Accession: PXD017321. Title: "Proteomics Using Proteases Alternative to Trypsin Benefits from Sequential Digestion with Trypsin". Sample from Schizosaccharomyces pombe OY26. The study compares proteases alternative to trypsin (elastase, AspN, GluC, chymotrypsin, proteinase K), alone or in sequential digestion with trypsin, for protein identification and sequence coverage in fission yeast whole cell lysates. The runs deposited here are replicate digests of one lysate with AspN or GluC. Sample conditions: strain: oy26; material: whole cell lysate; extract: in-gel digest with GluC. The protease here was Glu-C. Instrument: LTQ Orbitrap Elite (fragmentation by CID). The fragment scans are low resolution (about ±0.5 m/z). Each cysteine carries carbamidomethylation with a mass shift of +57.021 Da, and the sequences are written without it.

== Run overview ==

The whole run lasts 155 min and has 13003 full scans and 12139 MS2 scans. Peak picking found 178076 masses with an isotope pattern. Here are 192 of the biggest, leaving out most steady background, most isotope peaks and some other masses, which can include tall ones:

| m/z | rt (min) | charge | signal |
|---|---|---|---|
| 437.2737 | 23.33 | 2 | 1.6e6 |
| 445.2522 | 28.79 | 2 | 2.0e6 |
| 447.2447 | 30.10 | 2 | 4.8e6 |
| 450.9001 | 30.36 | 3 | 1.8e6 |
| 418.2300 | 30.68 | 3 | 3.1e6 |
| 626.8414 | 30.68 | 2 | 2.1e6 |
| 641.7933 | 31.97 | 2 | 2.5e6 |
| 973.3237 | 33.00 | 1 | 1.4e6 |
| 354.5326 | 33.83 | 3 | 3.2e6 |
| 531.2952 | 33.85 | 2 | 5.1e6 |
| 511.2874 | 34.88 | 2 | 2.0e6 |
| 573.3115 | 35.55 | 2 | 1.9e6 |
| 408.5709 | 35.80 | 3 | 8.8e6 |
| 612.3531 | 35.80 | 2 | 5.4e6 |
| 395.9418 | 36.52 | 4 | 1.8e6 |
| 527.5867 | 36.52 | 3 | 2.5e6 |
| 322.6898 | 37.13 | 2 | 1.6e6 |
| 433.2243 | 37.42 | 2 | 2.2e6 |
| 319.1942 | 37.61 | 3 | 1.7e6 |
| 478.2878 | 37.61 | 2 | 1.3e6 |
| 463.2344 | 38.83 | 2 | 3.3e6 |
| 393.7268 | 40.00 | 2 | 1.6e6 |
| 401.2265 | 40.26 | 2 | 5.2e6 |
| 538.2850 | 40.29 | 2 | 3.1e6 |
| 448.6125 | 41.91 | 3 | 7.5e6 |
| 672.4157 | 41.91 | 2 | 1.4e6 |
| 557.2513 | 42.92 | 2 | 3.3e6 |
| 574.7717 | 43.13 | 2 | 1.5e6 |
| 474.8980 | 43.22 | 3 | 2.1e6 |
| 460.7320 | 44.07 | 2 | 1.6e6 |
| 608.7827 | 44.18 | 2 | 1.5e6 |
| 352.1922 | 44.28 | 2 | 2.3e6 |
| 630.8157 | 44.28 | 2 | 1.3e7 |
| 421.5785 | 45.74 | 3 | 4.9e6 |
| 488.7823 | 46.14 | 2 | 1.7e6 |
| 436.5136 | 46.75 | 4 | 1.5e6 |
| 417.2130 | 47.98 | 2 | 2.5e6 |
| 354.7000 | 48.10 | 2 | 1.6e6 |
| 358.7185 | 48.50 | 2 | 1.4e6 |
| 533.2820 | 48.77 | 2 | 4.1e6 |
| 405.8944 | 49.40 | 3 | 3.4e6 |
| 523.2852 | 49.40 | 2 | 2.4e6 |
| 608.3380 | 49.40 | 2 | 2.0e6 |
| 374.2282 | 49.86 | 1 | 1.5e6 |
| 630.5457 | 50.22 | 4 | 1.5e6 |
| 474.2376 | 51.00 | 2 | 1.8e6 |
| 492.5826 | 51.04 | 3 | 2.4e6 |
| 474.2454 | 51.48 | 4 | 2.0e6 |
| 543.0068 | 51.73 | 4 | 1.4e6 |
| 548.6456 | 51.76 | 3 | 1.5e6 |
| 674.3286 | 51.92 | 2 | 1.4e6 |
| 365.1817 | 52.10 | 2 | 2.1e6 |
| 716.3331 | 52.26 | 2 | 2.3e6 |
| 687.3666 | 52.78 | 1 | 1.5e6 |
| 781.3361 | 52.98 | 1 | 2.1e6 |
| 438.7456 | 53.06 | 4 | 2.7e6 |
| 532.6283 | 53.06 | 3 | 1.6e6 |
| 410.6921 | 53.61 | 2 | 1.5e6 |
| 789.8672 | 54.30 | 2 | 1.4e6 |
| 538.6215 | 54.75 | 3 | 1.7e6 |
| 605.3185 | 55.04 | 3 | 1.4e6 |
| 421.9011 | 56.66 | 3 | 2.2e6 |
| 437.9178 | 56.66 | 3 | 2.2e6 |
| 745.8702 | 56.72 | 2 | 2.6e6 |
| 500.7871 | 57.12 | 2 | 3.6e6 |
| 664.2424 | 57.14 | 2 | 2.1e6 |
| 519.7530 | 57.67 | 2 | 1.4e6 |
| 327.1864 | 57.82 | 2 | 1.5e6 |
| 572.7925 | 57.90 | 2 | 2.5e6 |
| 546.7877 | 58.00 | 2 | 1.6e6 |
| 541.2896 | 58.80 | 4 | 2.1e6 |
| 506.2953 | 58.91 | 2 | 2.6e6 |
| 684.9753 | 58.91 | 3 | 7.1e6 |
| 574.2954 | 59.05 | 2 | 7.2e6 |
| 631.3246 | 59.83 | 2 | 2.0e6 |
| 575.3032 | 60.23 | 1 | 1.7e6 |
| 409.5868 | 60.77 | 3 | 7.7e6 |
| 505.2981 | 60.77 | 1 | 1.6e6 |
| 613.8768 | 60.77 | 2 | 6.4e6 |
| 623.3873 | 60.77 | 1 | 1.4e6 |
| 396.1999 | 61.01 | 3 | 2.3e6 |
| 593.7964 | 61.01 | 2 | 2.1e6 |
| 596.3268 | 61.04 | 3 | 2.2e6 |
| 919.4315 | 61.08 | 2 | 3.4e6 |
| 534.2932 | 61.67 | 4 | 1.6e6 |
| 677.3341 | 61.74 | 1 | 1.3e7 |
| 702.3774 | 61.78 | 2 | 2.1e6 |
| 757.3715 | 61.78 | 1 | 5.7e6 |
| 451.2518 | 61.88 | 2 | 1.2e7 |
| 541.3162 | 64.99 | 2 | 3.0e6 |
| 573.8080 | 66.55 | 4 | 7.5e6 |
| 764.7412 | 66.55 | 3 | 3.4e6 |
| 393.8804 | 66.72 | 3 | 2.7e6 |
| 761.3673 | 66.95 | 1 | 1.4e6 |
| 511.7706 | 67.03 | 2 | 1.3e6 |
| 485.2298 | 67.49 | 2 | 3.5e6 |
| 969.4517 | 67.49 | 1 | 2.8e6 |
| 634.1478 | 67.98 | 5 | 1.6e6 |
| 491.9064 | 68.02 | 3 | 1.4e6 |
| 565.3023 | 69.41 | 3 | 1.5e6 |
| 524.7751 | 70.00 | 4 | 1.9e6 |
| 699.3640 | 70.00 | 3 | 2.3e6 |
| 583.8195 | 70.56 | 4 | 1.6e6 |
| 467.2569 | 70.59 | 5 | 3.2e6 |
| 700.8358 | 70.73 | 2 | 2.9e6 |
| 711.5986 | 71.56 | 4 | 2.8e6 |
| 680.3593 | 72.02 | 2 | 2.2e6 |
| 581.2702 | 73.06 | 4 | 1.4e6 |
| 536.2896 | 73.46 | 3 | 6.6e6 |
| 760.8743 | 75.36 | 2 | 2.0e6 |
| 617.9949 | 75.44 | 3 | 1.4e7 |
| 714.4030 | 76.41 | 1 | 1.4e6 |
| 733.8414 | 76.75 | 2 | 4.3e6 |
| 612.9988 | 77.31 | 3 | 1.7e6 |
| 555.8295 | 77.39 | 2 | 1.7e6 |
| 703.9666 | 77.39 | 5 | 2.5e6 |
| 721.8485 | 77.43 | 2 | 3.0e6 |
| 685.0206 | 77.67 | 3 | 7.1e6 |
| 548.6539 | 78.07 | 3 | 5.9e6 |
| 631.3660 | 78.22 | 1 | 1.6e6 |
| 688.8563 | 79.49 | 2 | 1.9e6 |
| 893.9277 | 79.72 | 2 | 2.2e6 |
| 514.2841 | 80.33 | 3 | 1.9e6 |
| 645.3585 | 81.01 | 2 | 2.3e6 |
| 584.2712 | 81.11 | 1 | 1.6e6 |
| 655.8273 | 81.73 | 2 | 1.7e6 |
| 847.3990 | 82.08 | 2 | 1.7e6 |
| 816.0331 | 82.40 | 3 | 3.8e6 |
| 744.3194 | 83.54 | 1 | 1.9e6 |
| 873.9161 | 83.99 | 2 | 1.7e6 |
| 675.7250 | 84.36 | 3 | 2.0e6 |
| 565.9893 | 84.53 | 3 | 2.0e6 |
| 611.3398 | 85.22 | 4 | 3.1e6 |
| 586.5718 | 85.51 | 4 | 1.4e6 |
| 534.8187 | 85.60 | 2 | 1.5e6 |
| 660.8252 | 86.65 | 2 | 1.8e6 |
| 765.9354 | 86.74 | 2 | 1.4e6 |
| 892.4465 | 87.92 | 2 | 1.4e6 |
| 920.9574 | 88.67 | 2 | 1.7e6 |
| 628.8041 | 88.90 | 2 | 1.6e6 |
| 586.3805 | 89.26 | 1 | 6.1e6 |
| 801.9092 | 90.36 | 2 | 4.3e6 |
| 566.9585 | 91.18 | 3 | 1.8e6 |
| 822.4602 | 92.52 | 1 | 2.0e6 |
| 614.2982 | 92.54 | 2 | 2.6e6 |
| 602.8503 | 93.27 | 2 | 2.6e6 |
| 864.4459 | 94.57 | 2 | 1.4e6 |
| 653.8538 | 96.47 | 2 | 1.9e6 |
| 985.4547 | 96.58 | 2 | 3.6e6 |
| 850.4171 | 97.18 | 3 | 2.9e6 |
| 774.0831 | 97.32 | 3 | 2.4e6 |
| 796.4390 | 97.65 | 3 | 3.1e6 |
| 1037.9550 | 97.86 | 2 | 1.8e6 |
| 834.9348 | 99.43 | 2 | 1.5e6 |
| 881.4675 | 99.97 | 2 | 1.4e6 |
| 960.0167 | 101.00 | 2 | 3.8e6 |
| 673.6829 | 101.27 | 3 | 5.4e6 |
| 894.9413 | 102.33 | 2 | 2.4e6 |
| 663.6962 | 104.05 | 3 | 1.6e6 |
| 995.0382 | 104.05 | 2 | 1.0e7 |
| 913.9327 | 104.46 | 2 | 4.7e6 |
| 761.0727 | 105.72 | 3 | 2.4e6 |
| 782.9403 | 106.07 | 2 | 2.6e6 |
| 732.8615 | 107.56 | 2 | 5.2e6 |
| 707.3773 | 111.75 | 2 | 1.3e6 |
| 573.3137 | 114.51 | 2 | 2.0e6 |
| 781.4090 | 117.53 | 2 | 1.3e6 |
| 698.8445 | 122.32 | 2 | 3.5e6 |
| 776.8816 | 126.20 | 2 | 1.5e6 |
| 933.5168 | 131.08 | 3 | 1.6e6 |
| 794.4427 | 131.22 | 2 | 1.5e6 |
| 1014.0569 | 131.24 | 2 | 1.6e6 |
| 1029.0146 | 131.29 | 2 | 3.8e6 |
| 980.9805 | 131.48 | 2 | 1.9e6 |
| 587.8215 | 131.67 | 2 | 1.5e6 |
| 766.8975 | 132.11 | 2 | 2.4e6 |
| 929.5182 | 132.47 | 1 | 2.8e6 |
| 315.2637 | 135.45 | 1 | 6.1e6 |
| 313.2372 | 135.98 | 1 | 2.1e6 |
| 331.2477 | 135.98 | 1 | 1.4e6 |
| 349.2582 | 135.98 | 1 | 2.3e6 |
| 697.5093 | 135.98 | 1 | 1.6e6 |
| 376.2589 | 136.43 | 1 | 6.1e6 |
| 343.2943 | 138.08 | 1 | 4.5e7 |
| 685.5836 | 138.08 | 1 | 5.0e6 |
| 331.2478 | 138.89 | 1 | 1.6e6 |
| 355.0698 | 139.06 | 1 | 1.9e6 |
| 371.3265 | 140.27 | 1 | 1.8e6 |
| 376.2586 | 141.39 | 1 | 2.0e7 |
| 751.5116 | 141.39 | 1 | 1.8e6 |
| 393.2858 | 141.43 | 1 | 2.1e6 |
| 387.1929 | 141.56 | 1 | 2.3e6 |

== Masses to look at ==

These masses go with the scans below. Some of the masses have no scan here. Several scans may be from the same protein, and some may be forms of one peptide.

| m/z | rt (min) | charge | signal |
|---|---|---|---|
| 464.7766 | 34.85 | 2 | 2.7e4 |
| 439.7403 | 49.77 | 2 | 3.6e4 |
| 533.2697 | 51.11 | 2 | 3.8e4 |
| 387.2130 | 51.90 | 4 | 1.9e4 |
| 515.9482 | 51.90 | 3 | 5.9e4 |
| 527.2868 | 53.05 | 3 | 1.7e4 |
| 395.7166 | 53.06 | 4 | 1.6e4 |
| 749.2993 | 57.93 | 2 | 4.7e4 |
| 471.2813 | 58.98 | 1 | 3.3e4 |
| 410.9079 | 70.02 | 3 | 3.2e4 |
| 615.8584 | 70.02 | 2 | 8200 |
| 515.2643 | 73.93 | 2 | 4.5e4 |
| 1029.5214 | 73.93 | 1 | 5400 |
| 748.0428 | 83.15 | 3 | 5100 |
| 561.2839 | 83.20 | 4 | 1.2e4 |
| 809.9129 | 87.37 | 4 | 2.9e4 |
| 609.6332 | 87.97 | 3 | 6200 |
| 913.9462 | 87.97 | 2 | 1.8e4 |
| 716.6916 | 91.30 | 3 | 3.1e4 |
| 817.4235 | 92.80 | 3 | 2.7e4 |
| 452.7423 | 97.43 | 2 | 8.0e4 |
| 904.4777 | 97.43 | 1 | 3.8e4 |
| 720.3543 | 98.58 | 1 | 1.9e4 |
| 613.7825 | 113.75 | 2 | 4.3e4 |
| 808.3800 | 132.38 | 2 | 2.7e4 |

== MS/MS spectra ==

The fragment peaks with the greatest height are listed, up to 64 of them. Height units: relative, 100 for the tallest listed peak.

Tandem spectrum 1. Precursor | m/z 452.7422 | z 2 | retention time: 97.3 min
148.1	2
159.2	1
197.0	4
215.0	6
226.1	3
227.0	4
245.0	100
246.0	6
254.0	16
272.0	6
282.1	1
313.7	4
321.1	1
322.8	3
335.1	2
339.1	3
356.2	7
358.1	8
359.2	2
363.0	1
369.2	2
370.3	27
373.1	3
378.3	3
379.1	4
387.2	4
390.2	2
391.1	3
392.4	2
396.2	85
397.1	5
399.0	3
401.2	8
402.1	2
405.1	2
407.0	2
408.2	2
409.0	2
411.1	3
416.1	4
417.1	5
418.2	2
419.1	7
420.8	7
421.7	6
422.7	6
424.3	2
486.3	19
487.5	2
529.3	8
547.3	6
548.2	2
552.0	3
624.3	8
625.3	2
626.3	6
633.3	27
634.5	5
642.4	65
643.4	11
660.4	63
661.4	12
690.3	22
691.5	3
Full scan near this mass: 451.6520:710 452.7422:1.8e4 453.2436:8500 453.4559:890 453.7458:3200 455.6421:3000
ID: [+42.0106]-ATGFKLPE
Chance of being right: 0.99
Protein: Eukaryotic translation initiation factor 3 subunit D (moe1, O94236)
Annotation: y2+ +PE (245.0), y3+ +L (358.1), y4+ +K (486.3), y5+ +F (633.3), y6+ +G (690.3), y7++ +T (396.2), b2+ +[+42.0106]-AT (215.0), b3+ +G (272.0), b4+ +F (419.1), b5+ +K (547.3), b6+ +L (660.4), b2-H2O+ (197.0), b3-H2O+ (254.0), b4-H2O+ (401.2), b5-H2O+ (529.3), b6-H2O+ (642.4), b7-H2O++ (370.3), a4+ (391.1), y3+ isotope (359.2), b4-H2O+ isotope (402.1), y4+ isotope (487.5), b5+ isotope (548.2), y5+ isotope (634.5), b6-H2O+ isotope (643.4), b6+ isotope (661.4), y6+ isotope (691.5)

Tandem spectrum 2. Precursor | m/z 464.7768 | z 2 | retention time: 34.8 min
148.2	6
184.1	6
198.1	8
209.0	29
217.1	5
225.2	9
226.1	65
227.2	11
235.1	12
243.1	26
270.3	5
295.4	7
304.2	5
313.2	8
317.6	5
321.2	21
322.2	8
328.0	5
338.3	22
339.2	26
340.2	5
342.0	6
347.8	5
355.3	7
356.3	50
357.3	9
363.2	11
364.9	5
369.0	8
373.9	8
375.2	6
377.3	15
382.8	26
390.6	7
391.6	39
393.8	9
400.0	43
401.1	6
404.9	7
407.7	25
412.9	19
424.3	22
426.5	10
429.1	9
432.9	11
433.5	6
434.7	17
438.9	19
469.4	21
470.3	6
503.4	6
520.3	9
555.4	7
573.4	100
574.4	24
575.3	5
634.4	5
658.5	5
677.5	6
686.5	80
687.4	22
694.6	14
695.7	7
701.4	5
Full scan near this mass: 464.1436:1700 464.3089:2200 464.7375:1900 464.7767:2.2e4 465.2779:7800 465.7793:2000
ID: NKILPKSE
Chance of being right: 0.99
Protein: Cytochrome b-c1 complex subunit 7 (qcr7, O74533)
Annotation: y1+ +E (148.2), y2+ +S (235.1), y3+ +K (363.2), y5+ +LP (573.4), y6+ +I (686.5), b2+ +NK (243.1), b3+ +I (356.3), b4+ +L (469.4), b6+ +PK (694.6), b7++ +S (391.6), y2-H2O+ (217.1), y5-H2O+ (555.4), b2-H2O+ (225.2), b2-NH3+ (226.1), b3-H2O+ (338.3), b3-NH3+ (339.2), b6-NH3+ (677.5), b3+ isotope (357.3), b4+ isotope (470.3), y5+ isotope (574.4), y6+ isotope (687.4), b6+ isotope (695.7)

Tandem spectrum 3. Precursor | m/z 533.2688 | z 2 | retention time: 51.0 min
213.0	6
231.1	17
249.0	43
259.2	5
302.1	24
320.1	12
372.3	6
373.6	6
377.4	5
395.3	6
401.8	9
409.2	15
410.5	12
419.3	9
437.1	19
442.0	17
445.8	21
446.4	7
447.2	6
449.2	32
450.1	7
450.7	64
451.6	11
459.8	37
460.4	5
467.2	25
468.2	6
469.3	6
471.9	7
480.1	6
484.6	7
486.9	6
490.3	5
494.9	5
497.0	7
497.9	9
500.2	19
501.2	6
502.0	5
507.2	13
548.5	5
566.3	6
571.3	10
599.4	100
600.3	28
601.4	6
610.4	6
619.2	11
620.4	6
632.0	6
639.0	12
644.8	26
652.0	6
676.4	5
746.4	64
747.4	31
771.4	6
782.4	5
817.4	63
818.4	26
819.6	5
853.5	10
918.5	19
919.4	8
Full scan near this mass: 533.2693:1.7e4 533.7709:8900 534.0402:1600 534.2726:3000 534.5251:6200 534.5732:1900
ID: SQRGAVFATE
Chance of being right: 0.98
Protein: Eukaryotic translation initiation factor 3 subunit D (moe1, O94236)
Annotation: y2+ +TE (249.0), y3+ +A (320.1), y4+ +F (467.2), y5+ +V (566.3), b3+ +SQR (372.3), b5+ +GA (500.2), b6+ +V (599.4), b7+ +F (746.4), b8+ +A (817.4), b8++ (409.2), b9+ +T (918.5), b9++ (459.8), y2-H2O+ (231.1), y3-H2O+ (302.1), y4-H2O+ (449.2), y7-H2O+ (676.4), a6+ (571.3), y4-H2O+ isotope (450.1), y4+ isotope (468.2), b5+ isotope (501.2), b6+ isotope (600.3), b7+ isotope (747.4), b8+ isotope (818.4), b9+ isotope (919.4)

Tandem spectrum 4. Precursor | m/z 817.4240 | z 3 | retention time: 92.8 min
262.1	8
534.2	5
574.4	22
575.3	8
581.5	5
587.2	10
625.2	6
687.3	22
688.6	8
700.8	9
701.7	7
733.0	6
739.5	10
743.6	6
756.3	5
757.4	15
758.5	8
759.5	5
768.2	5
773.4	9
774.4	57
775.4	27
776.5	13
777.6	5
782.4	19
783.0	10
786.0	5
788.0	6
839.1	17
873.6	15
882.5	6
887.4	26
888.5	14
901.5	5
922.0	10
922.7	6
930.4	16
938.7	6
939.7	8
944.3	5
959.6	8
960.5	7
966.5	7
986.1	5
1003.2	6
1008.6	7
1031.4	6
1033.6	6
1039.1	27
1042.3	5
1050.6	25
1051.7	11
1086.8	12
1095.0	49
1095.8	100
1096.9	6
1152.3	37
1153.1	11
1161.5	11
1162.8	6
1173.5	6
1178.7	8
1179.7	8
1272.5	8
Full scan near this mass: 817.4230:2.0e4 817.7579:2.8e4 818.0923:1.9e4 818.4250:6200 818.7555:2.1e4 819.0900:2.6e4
ID: VDGYVKNPANDVQYISIKALNE
Chance of being right: 0.99
Protein: Eukaryotic translation initiation factor 3 subunit D (moe1, O94236)
Annotation: y2+ +NE (262.1), y5+ +KAL (574.4), y6+ +I (687.3), y7+ +S (774.4), y8+ +I (887.4), y9+ +Y (1050.6), y10+ +Q (1178.7), y18++ (1008.6), b5+ (534.2), b9+ (944.3), b11+ +ND (1173.5), b11++ (587.2), b12+ +V (1272.5), b13++ +Q (700.8), b14++ +Y (782.4), b15++ +I (839.1), b16++ +S (882.5), b18++ +IK (1003.2), b20++ +AL (1095.0), b21++ +N (1152.3), y7-NH3+ (757.4), y9-NH3+ (1033.6), y10-NH3+ (1161.5), b14-H2O++ (773.4), b8+ or b16-H2O++ (873.6), y5+ isotope (575.3), y7-NH3+ isotope (758.5), y7+ isotope (775.4), y8+ isotope (888.5), y9+ isotope (1051.7)

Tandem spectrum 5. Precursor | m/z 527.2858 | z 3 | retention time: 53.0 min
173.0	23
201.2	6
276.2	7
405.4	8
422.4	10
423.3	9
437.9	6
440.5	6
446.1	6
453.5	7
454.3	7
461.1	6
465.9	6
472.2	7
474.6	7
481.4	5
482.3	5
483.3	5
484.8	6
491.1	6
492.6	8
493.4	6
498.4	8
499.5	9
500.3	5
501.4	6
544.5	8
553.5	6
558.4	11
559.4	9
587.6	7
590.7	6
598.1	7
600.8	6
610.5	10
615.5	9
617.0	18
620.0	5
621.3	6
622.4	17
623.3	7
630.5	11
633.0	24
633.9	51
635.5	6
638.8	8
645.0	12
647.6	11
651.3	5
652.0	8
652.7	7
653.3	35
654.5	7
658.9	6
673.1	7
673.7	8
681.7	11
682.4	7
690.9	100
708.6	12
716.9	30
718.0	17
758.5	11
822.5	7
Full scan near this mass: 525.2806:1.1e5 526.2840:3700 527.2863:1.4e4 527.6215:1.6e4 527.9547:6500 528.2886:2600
ID: SLDARSKSIAQFKE
Chance of being right: 0.99
Protein: Uncharacterized protein C31F10.16 (SPBC31F10.16, P87317)
Annotation: y5+ (622.4), y7+ +SI (822.5), y11++ (633.0), y11+++ (422.4), y13+++ +LD (498.4), b2+ +SL (201.2), b6+ (630.5), b7+ +K (758.5), b12++ (653.3), b13++ +K (716.9), y12-H2O++ (681.7), y5+ isotope (623.3)

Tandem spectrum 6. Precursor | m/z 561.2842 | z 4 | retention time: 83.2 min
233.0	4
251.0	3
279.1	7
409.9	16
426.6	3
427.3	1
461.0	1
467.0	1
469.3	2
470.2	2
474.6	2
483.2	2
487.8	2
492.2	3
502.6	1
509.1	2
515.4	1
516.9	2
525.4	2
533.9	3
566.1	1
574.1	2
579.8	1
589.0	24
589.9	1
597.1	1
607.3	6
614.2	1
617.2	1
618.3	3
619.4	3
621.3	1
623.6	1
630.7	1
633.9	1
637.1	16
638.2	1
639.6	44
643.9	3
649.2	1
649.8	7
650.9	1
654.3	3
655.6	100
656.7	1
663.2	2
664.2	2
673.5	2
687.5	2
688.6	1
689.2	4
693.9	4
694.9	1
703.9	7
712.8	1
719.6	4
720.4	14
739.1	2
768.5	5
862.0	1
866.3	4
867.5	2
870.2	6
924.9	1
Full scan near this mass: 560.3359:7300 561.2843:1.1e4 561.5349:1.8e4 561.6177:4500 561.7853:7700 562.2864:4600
ID: YDPKFTNVTGSVDWRSKLE
Chance of being right: 0.99
Protein: Eukaryotic translation initiation factor 3 subunit D (moe1, O94236)
Annotation: y6++ (409.9), y10++ (589.0), y11++ +T (639.6), y15++ (870.2), b2+ +YD (279.1), b7+ (866.3), b8++ +V (483.2), b9++ +T (533.9), a2+ (251.0), b12++ or y17+++ (655.6), b7+ isotope (867.5)

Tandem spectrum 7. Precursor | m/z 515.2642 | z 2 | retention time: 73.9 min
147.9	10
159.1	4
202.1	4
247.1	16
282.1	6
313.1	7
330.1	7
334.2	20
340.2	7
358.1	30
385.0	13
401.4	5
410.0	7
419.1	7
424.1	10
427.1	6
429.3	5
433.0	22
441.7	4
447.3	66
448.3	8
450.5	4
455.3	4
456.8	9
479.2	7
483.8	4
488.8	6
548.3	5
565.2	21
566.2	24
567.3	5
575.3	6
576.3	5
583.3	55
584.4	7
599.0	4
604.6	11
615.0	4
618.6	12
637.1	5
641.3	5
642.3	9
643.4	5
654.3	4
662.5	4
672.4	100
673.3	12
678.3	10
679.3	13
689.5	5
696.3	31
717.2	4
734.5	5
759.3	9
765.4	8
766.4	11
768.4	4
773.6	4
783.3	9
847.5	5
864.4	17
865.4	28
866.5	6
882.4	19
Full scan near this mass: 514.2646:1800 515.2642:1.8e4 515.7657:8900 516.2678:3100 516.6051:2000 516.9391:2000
ID: GVNSPGALSVE
Chance of being right: 0.99
Protein: Eukaryotic translation initiation factor 3 subunit D (moe1, O94236)
Annotation: y1+ +E (147.9), y2+ +V (247.1), y3+ +S (334.2), y4+ +L (447.3), y6+ +GA (575.3), y7+ +P (672.4), y8+ +S (759.3), b4+ (358.1), b5+ +P (455.3), b7+ +GA (583.3), b8+ +L (696.3), b9+ +S (783.3), b10+ +V (882.4), y7-H2O+ (654.3), b4-H2O+ (340.2), b7-H2O+ (565.2), b7-NH3+ (566.2), b8-H2O+ (678.3), b8-NH3+ (679.3), b9-H2O+ (765.4), b9-NH3+ (766.4), b10-H2O+ (864.4), b10-NH3+ (865.4), a4+ (330.1), a5+ (427.1), y4+ isotope (448.3), b7-NH3+ isotope (567.3), b7+ isotope (584.4), y7+ isotope (673.3), b10-NH3+ isotope (866.5)

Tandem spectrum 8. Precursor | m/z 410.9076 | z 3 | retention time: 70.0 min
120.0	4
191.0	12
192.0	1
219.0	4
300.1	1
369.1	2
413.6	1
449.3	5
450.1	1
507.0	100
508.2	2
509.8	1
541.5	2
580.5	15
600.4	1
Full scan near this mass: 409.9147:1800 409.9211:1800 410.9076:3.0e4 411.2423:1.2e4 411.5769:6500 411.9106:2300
ID: AFDALIVKKPE
Chance of being right: 0.99
Protein: Cytochrome b-c1 complex subunit 7 (qcr7, O74533)
Annotation: y5+ (600.4), y8++ +ALI (449.3), y9++ +D (507.0), y10++ +F (580.5), b2+ +AF (219.0), a2+ (191.0), imm(F) (120.0)

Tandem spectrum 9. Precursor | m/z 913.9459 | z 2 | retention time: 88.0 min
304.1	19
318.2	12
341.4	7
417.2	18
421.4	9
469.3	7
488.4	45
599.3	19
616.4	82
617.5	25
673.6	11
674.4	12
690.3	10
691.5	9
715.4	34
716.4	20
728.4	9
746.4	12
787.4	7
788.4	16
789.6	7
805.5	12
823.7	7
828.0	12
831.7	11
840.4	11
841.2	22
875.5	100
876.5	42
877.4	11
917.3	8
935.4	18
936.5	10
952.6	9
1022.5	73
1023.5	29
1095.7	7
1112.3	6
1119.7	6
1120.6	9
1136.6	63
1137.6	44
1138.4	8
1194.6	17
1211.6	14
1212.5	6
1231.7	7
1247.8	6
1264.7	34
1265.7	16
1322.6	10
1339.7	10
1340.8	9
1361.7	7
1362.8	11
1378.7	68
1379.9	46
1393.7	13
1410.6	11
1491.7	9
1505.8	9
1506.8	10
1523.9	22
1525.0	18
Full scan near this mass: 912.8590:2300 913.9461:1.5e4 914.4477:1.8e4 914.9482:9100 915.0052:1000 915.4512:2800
ID: ATYINQNFCVQALRE
Chance of being right: 0.99
Protein: Eukaryotic translation initiation factor 3 subunit D (moe1, O94236)
Annotation: y2+ +RE (304.1), y3+ +L (417.2), y4+ +A (488.4), y5+ +Q (616.4), y6+ +V (715.4), y7+ +C (875.5), y8+ +F (1022.5), y9+ +N (1136.6), y10+ +Q (1264.7), y11+ +N (1378.7), y12+ +I (1491.7), y12++ (746.4), y13++ +Y (828.0), b7+ (805.5), b8+ +F (952.6), b10+ +CV (1211.6), b11+ +Q (1339.7), b12+ +A (1410.6), b13+ +L (1523.9), y5-NH3+ (599.3), y9-NH3+ (1119.7), y10-NH3+ (1247.8), y11-NH3+ (1361.7), b3-H2O+ (318.2), b6-NH3+ (674.4), b7-H2O+ (787.4), b7-NH3+ (788.4), b8-NH3+ (935.4), b9-NH3+ (1095.7), b10-NH3+ (1194.6), b11-NH3+ (1322.6), b12-NH3+ (1393.7), b13-H2O+ (1505.8), b13-NH3+ (1506.8), y5+ isotope (617.5), y6+ isotope (716.4), b7-NH3+ isotope (789.6), y7+ isotope (876.5), b8-NH3+ isotope (936.5), y8+ isotope (1023.5), y9+ isotope (1137.6), b10+ isotope (1212.5), y10+ isotope (1265.7), b11+ isotope (1340.8), b13+ isotope (1525.0)

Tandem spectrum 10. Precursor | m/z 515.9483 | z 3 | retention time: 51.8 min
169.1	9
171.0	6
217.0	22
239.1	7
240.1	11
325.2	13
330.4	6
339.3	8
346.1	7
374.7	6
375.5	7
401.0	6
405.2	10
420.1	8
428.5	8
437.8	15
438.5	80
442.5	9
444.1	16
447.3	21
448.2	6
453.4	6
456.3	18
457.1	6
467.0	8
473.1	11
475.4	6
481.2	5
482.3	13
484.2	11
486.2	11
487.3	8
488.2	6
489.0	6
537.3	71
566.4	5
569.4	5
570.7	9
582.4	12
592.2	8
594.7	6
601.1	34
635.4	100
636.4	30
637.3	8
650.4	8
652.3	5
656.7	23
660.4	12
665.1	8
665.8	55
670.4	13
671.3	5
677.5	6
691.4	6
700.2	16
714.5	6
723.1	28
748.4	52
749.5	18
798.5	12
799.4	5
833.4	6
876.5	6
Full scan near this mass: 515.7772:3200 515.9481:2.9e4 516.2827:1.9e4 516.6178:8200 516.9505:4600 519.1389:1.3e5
ID: TDEKPVKLMVRTE
Chance of being right: 0.99
Protein: Eukaryotic translation initiation factor 3 subunit D (moe1, O94236)
Annotation: y3+ +RTE (405.2), y5+ +MV (635.4), y6+ +L (748.4), y6++ (374.7), y7+ +K (876.5), y9++ +PV (537.3), y10++ +K (601.1), y11++ +E (665.8), y11+++ (444.1), y12++ +D (723.1), y12+++ (482.3), b2+ +TD (217.0), b3+ +E (346.1), b6+ +KPV (670.4), b7+ +K (798.5), b12++ (700.2), b6-H2O+ (652.3), b8-H2O++ (447.3), b8++ or b4-H2O+ (456.3), y5+ isotope (636.4), b6+ isotope (671.3), y6+ isotope (749.5), b7+ isotope (799.4)

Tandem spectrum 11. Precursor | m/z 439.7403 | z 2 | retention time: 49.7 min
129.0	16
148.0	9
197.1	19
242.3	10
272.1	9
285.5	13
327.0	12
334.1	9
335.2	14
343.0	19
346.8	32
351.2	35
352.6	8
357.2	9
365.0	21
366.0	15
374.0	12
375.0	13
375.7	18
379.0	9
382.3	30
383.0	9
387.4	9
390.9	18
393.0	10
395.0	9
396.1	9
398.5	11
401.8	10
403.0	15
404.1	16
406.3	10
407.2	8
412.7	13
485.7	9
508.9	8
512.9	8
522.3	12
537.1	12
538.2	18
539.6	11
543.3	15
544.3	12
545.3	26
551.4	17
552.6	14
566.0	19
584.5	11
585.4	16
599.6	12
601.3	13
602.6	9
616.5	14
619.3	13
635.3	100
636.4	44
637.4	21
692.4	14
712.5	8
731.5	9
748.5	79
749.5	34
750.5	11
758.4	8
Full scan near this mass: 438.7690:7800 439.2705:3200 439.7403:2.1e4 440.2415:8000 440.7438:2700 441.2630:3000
ID: KLRFEGE
Chance of being right: 0.45
Next best: QLAVRYE [0.15]; QLDRFLS [0.05]
Annotation for the leading candidate: y1+ +E (148.0), y3+ +EG (334.1), b2+ +KL (242.3), b4+ +RF (545.3), b6+ +EG (731.5)

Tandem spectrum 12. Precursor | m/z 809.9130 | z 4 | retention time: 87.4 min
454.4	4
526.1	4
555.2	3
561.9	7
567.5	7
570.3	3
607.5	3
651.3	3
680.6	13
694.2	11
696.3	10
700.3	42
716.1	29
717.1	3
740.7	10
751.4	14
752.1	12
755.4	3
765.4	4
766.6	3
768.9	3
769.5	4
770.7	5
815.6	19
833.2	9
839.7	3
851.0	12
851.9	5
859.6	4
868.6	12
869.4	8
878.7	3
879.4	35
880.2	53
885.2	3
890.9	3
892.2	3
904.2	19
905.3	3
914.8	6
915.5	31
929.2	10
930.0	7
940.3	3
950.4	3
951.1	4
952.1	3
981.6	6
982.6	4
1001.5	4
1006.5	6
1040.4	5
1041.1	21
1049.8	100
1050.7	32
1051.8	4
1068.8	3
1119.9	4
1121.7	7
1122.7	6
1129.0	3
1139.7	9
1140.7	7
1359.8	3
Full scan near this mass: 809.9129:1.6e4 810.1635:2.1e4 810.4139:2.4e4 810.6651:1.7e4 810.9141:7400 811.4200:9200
ID: unassigned

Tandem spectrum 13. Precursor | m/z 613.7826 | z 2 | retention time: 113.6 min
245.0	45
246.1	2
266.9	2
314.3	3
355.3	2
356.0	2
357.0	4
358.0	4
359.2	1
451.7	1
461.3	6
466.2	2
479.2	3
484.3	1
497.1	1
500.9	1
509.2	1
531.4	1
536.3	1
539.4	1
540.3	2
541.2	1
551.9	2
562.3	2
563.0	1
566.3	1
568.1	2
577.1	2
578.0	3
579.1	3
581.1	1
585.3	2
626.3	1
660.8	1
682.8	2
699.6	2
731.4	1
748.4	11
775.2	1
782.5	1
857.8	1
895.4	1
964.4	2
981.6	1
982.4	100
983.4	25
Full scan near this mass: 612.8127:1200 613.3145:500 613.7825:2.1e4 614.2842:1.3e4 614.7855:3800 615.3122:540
ID: [+42.0106]-SDSFFKDIPE
Chance of being right: 0.99
Protein: Uncharacterized protein C31F10.16 (SPBC31F10.16, P87317)
Annotation: y6+ (748.4), y8+ +SF (982.4), b4+ (479.2), b4-H2O+ (461.3), y2+ or b2+ (245.0), y8+ isotope (983.4)

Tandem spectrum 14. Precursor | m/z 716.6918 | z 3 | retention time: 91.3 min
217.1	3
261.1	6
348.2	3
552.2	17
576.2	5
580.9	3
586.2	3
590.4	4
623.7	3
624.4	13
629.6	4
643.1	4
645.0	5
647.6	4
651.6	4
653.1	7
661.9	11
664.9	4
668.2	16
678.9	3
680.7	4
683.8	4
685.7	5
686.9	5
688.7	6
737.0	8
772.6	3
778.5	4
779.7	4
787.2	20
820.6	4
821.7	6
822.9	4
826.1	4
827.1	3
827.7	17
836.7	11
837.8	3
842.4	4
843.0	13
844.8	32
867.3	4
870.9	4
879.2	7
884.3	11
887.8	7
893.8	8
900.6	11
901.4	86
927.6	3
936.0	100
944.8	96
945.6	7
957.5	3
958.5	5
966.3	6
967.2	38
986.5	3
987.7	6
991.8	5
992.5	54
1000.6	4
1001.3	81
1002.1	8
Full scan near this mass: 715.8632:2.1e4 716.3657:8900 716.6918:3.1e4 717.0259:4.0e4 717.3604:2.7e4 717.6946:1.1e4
ID: SEPLAAHGYIYRDVDLSLE
Chance of being right: 0.90
Protein: Eukaryotic translation initiation factor 3 subunit D (moe1, O94236)
Annotation: y2+ +LE (261.1), y3+ +S (348.2), y5+ +DL (576.2), y14++ (826.1), b2+ +SE (217.1), b14++ (787.2), b15++ +D (844.8), b16++ +L (901.4), b17++ +S (944.8), b18++ +L (1001.3), b18+++ (668.2), b18-H2O+++ (661.9), b18-H2O++ or b18-NH3++ (992.5)

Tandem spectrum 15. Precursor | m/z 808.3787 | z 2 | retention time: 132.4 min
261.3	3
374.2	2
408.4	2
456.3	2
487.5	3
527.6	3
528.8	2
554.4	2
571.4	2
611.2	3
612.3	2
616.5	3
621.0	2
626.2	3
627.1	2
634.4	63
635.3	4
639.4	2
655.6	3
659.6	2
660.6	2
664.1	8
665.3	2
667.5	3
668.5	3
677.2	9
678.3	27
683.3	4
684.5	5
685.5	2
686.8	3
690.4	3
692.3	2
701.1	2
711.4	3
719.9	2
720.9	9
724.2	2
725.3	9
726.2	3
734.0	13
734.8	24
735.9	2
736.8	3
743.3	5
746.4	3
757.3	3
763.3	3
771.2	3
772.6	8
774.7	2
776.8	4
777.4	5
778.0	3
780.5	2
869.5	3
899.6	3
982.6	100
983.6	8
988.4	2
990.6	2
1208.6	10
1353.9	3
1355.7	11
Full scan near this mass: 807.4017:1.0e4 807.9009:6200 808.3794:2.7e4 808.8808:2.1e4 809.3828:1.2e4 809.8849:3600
ID: [+42.0106]-SDSFFKDIPEFLE
Chance of being right: 0.99
Protein: Uncharacterized protein C31F10.16 (SPBC31F10.16, P87317)
Annotation: y2+ +LE (261.3), y3+ +F (408.4), y5+ +PE (634.4), y8+ +KDI (990.6), b7+ (869.5), b8+ +I (982.6), b10+ +PE (1208.6), b11+ +F (1355.7), b12++ or y12-H2O++ (734.8), y5+ isotope (635.3), b8+ isotope (983.6)

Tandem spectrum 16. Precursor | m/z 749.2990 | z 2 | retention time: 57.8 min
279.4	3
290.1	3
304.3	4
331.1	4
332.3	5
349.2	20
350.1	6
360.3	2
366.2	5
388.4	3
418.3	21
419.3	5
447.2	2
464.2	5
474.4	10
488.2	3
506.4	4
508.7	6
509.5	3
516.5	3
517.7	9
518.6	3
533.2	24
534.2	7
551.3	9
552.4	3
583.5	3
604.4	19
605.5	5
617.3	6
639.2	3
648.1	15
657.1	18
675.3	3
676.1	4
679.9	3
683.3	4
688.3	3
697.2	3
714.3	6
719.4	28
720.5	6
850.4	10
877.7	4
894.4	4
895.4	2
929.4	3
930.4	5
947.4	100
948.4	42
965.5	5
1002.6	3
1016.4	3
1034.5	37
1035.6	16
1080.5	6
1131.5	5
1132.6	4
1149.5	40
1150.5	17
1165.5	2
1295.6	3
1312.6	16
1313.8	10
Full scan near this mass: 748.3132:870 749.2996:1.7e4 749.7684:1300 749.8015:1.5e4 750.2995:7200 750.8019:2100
ID: NAYDSPMDADNRE
Chance of being right: 0.99
Protein: Eukaryotic translation initiation factor 3 subunit D (moe1, O94236)
Annotation: y2+ +RE (304.3), y3+ +N (418.3), y5+ +AD (604.4), y6+ +D (719.4), y6++ (360.3), y7+ +M (850.4), y8+ +P (947.4), y8++ (474.4), y9+ +S (1034.5), y9++ (517.7), y10+ +D (1149.5), y11+ +Y (1312.6), y11++ (657.1), b3+ +NAY (349.2), b4+ +D (464.2), b5+ +S (551.3), b8+ +PMD (894.4), b9+ +A (965.5), b10+ +D (1080.5), y8-H2O+ (929.4), y8-NH3+ (930.4), y9-H2O+ (1016.4), y10-H2O+ (1131.5), y11-NH3+ (1295.6), b3-H2O+ (331.1), b3-NH3+ (332.3), b4-NH3+ (447.2), y4+ or b5-H2O+ (533.2), b3+ isotope (350.1), y3+ isotope (419.3), b5+ isotope (552.4), y5+ isotope (605.5), y6+ isotope (720.5), b8+ isotope (895.4), y8+ isotope (948.4), y9+ isotope (1035.6), y10-H2O+ isotope (1132.6), y10+ isotope (1150.5)

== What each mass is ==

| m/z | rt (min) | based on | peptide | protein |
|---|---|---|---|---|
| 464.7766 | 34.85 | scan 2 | NKILPKSE | qcr7 |
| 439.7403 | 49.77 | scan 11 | KLRFEGE (only a guess) | - |
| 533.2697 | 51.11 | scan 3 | SQRGAVFATE | moe1 |
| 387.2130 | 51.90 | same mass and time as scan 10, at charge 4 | TDEKPVKLMVRTE | moe1 |
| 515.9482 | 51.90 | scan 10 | TDEKPVKLMVRTE | moe1 |
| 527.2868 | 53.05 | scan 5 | SLDARSKSIAQFKE | SPBC31F10.16 |
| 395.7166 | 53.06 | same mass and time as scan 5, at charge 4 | SLDARSKSIAQFKE | SPBC31F10.16 |
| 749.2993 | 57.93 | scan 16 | NAYDSPMDADNRE | moe1 |
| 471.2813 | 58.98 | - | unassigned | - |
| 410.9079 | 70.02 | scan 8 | AFDALIVKKPE | qcr7 |
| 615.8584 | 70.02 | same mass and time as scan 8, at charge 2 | AFDALIVKKPE | qcr7 |
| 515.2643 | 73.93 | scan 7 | GVNSPGALSVE | moe1 |
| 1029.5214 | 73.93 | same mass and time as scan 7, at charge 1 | GVNSPGALSVE | moe1 |
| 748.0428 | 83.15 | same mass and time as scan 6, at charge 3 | YDPKFTNVTGSVDWRSKLE | moe1 |
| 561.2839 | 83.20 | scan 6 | YDPKFTNVTGSVDWRSKLE | moe1 |
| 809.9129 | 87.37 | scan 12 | unassigned | - |
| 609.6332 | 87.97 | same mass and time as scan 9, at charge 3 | ATYINQNFCVQALRE | moe1 |
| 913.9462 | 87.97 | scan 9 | ATYINQNFCVQALRE | moe1 |
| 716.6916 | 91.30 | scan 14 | SEPLAAHGYIYRDVDLSLE | moe1 |
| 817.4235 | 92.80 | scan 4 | VDGYVKNPANDVQYISIKALNE | moe1 |
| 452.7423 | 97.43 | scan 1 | [+42.0106]-ATGFKLPE | moe1 |
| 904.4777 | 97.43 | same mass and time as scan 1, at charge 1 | [+42.0106]-ATGFKLPE | moe1 |
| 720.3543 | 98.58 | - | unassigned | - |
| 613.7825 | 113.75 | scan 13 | [+42.0106]-SDSFFKDIPE | SPBC31F10.16 |
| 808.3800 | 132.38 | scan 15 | [+42.0106]-SDSFFKDIPEFLE | SPBC31F10.16 |

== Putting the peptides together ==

- Scans 1, 3, 4, 6, 7, 9, 10, 14 and 16: 9 peptides of Eukaryotic translation initiation factor 3 subunit D (moe1, O94236). These scans cover residues 2-9, 309-347 and 368-450 of its 567 residues.
- Scans 2 and 8: 2 peptides of Cytochrome b-c1 complex subunit 7 (qcr7, O74533). These scans cover residues 80-87 and 114-124 of its 137 residues.
- Scans 5, 13 and 15: 3 peptides of Uncharacterized protein C31F10.16 (SPBC31F10.16, P87317). These scans cover residues 2-14 and 20-33 of its 649 residues.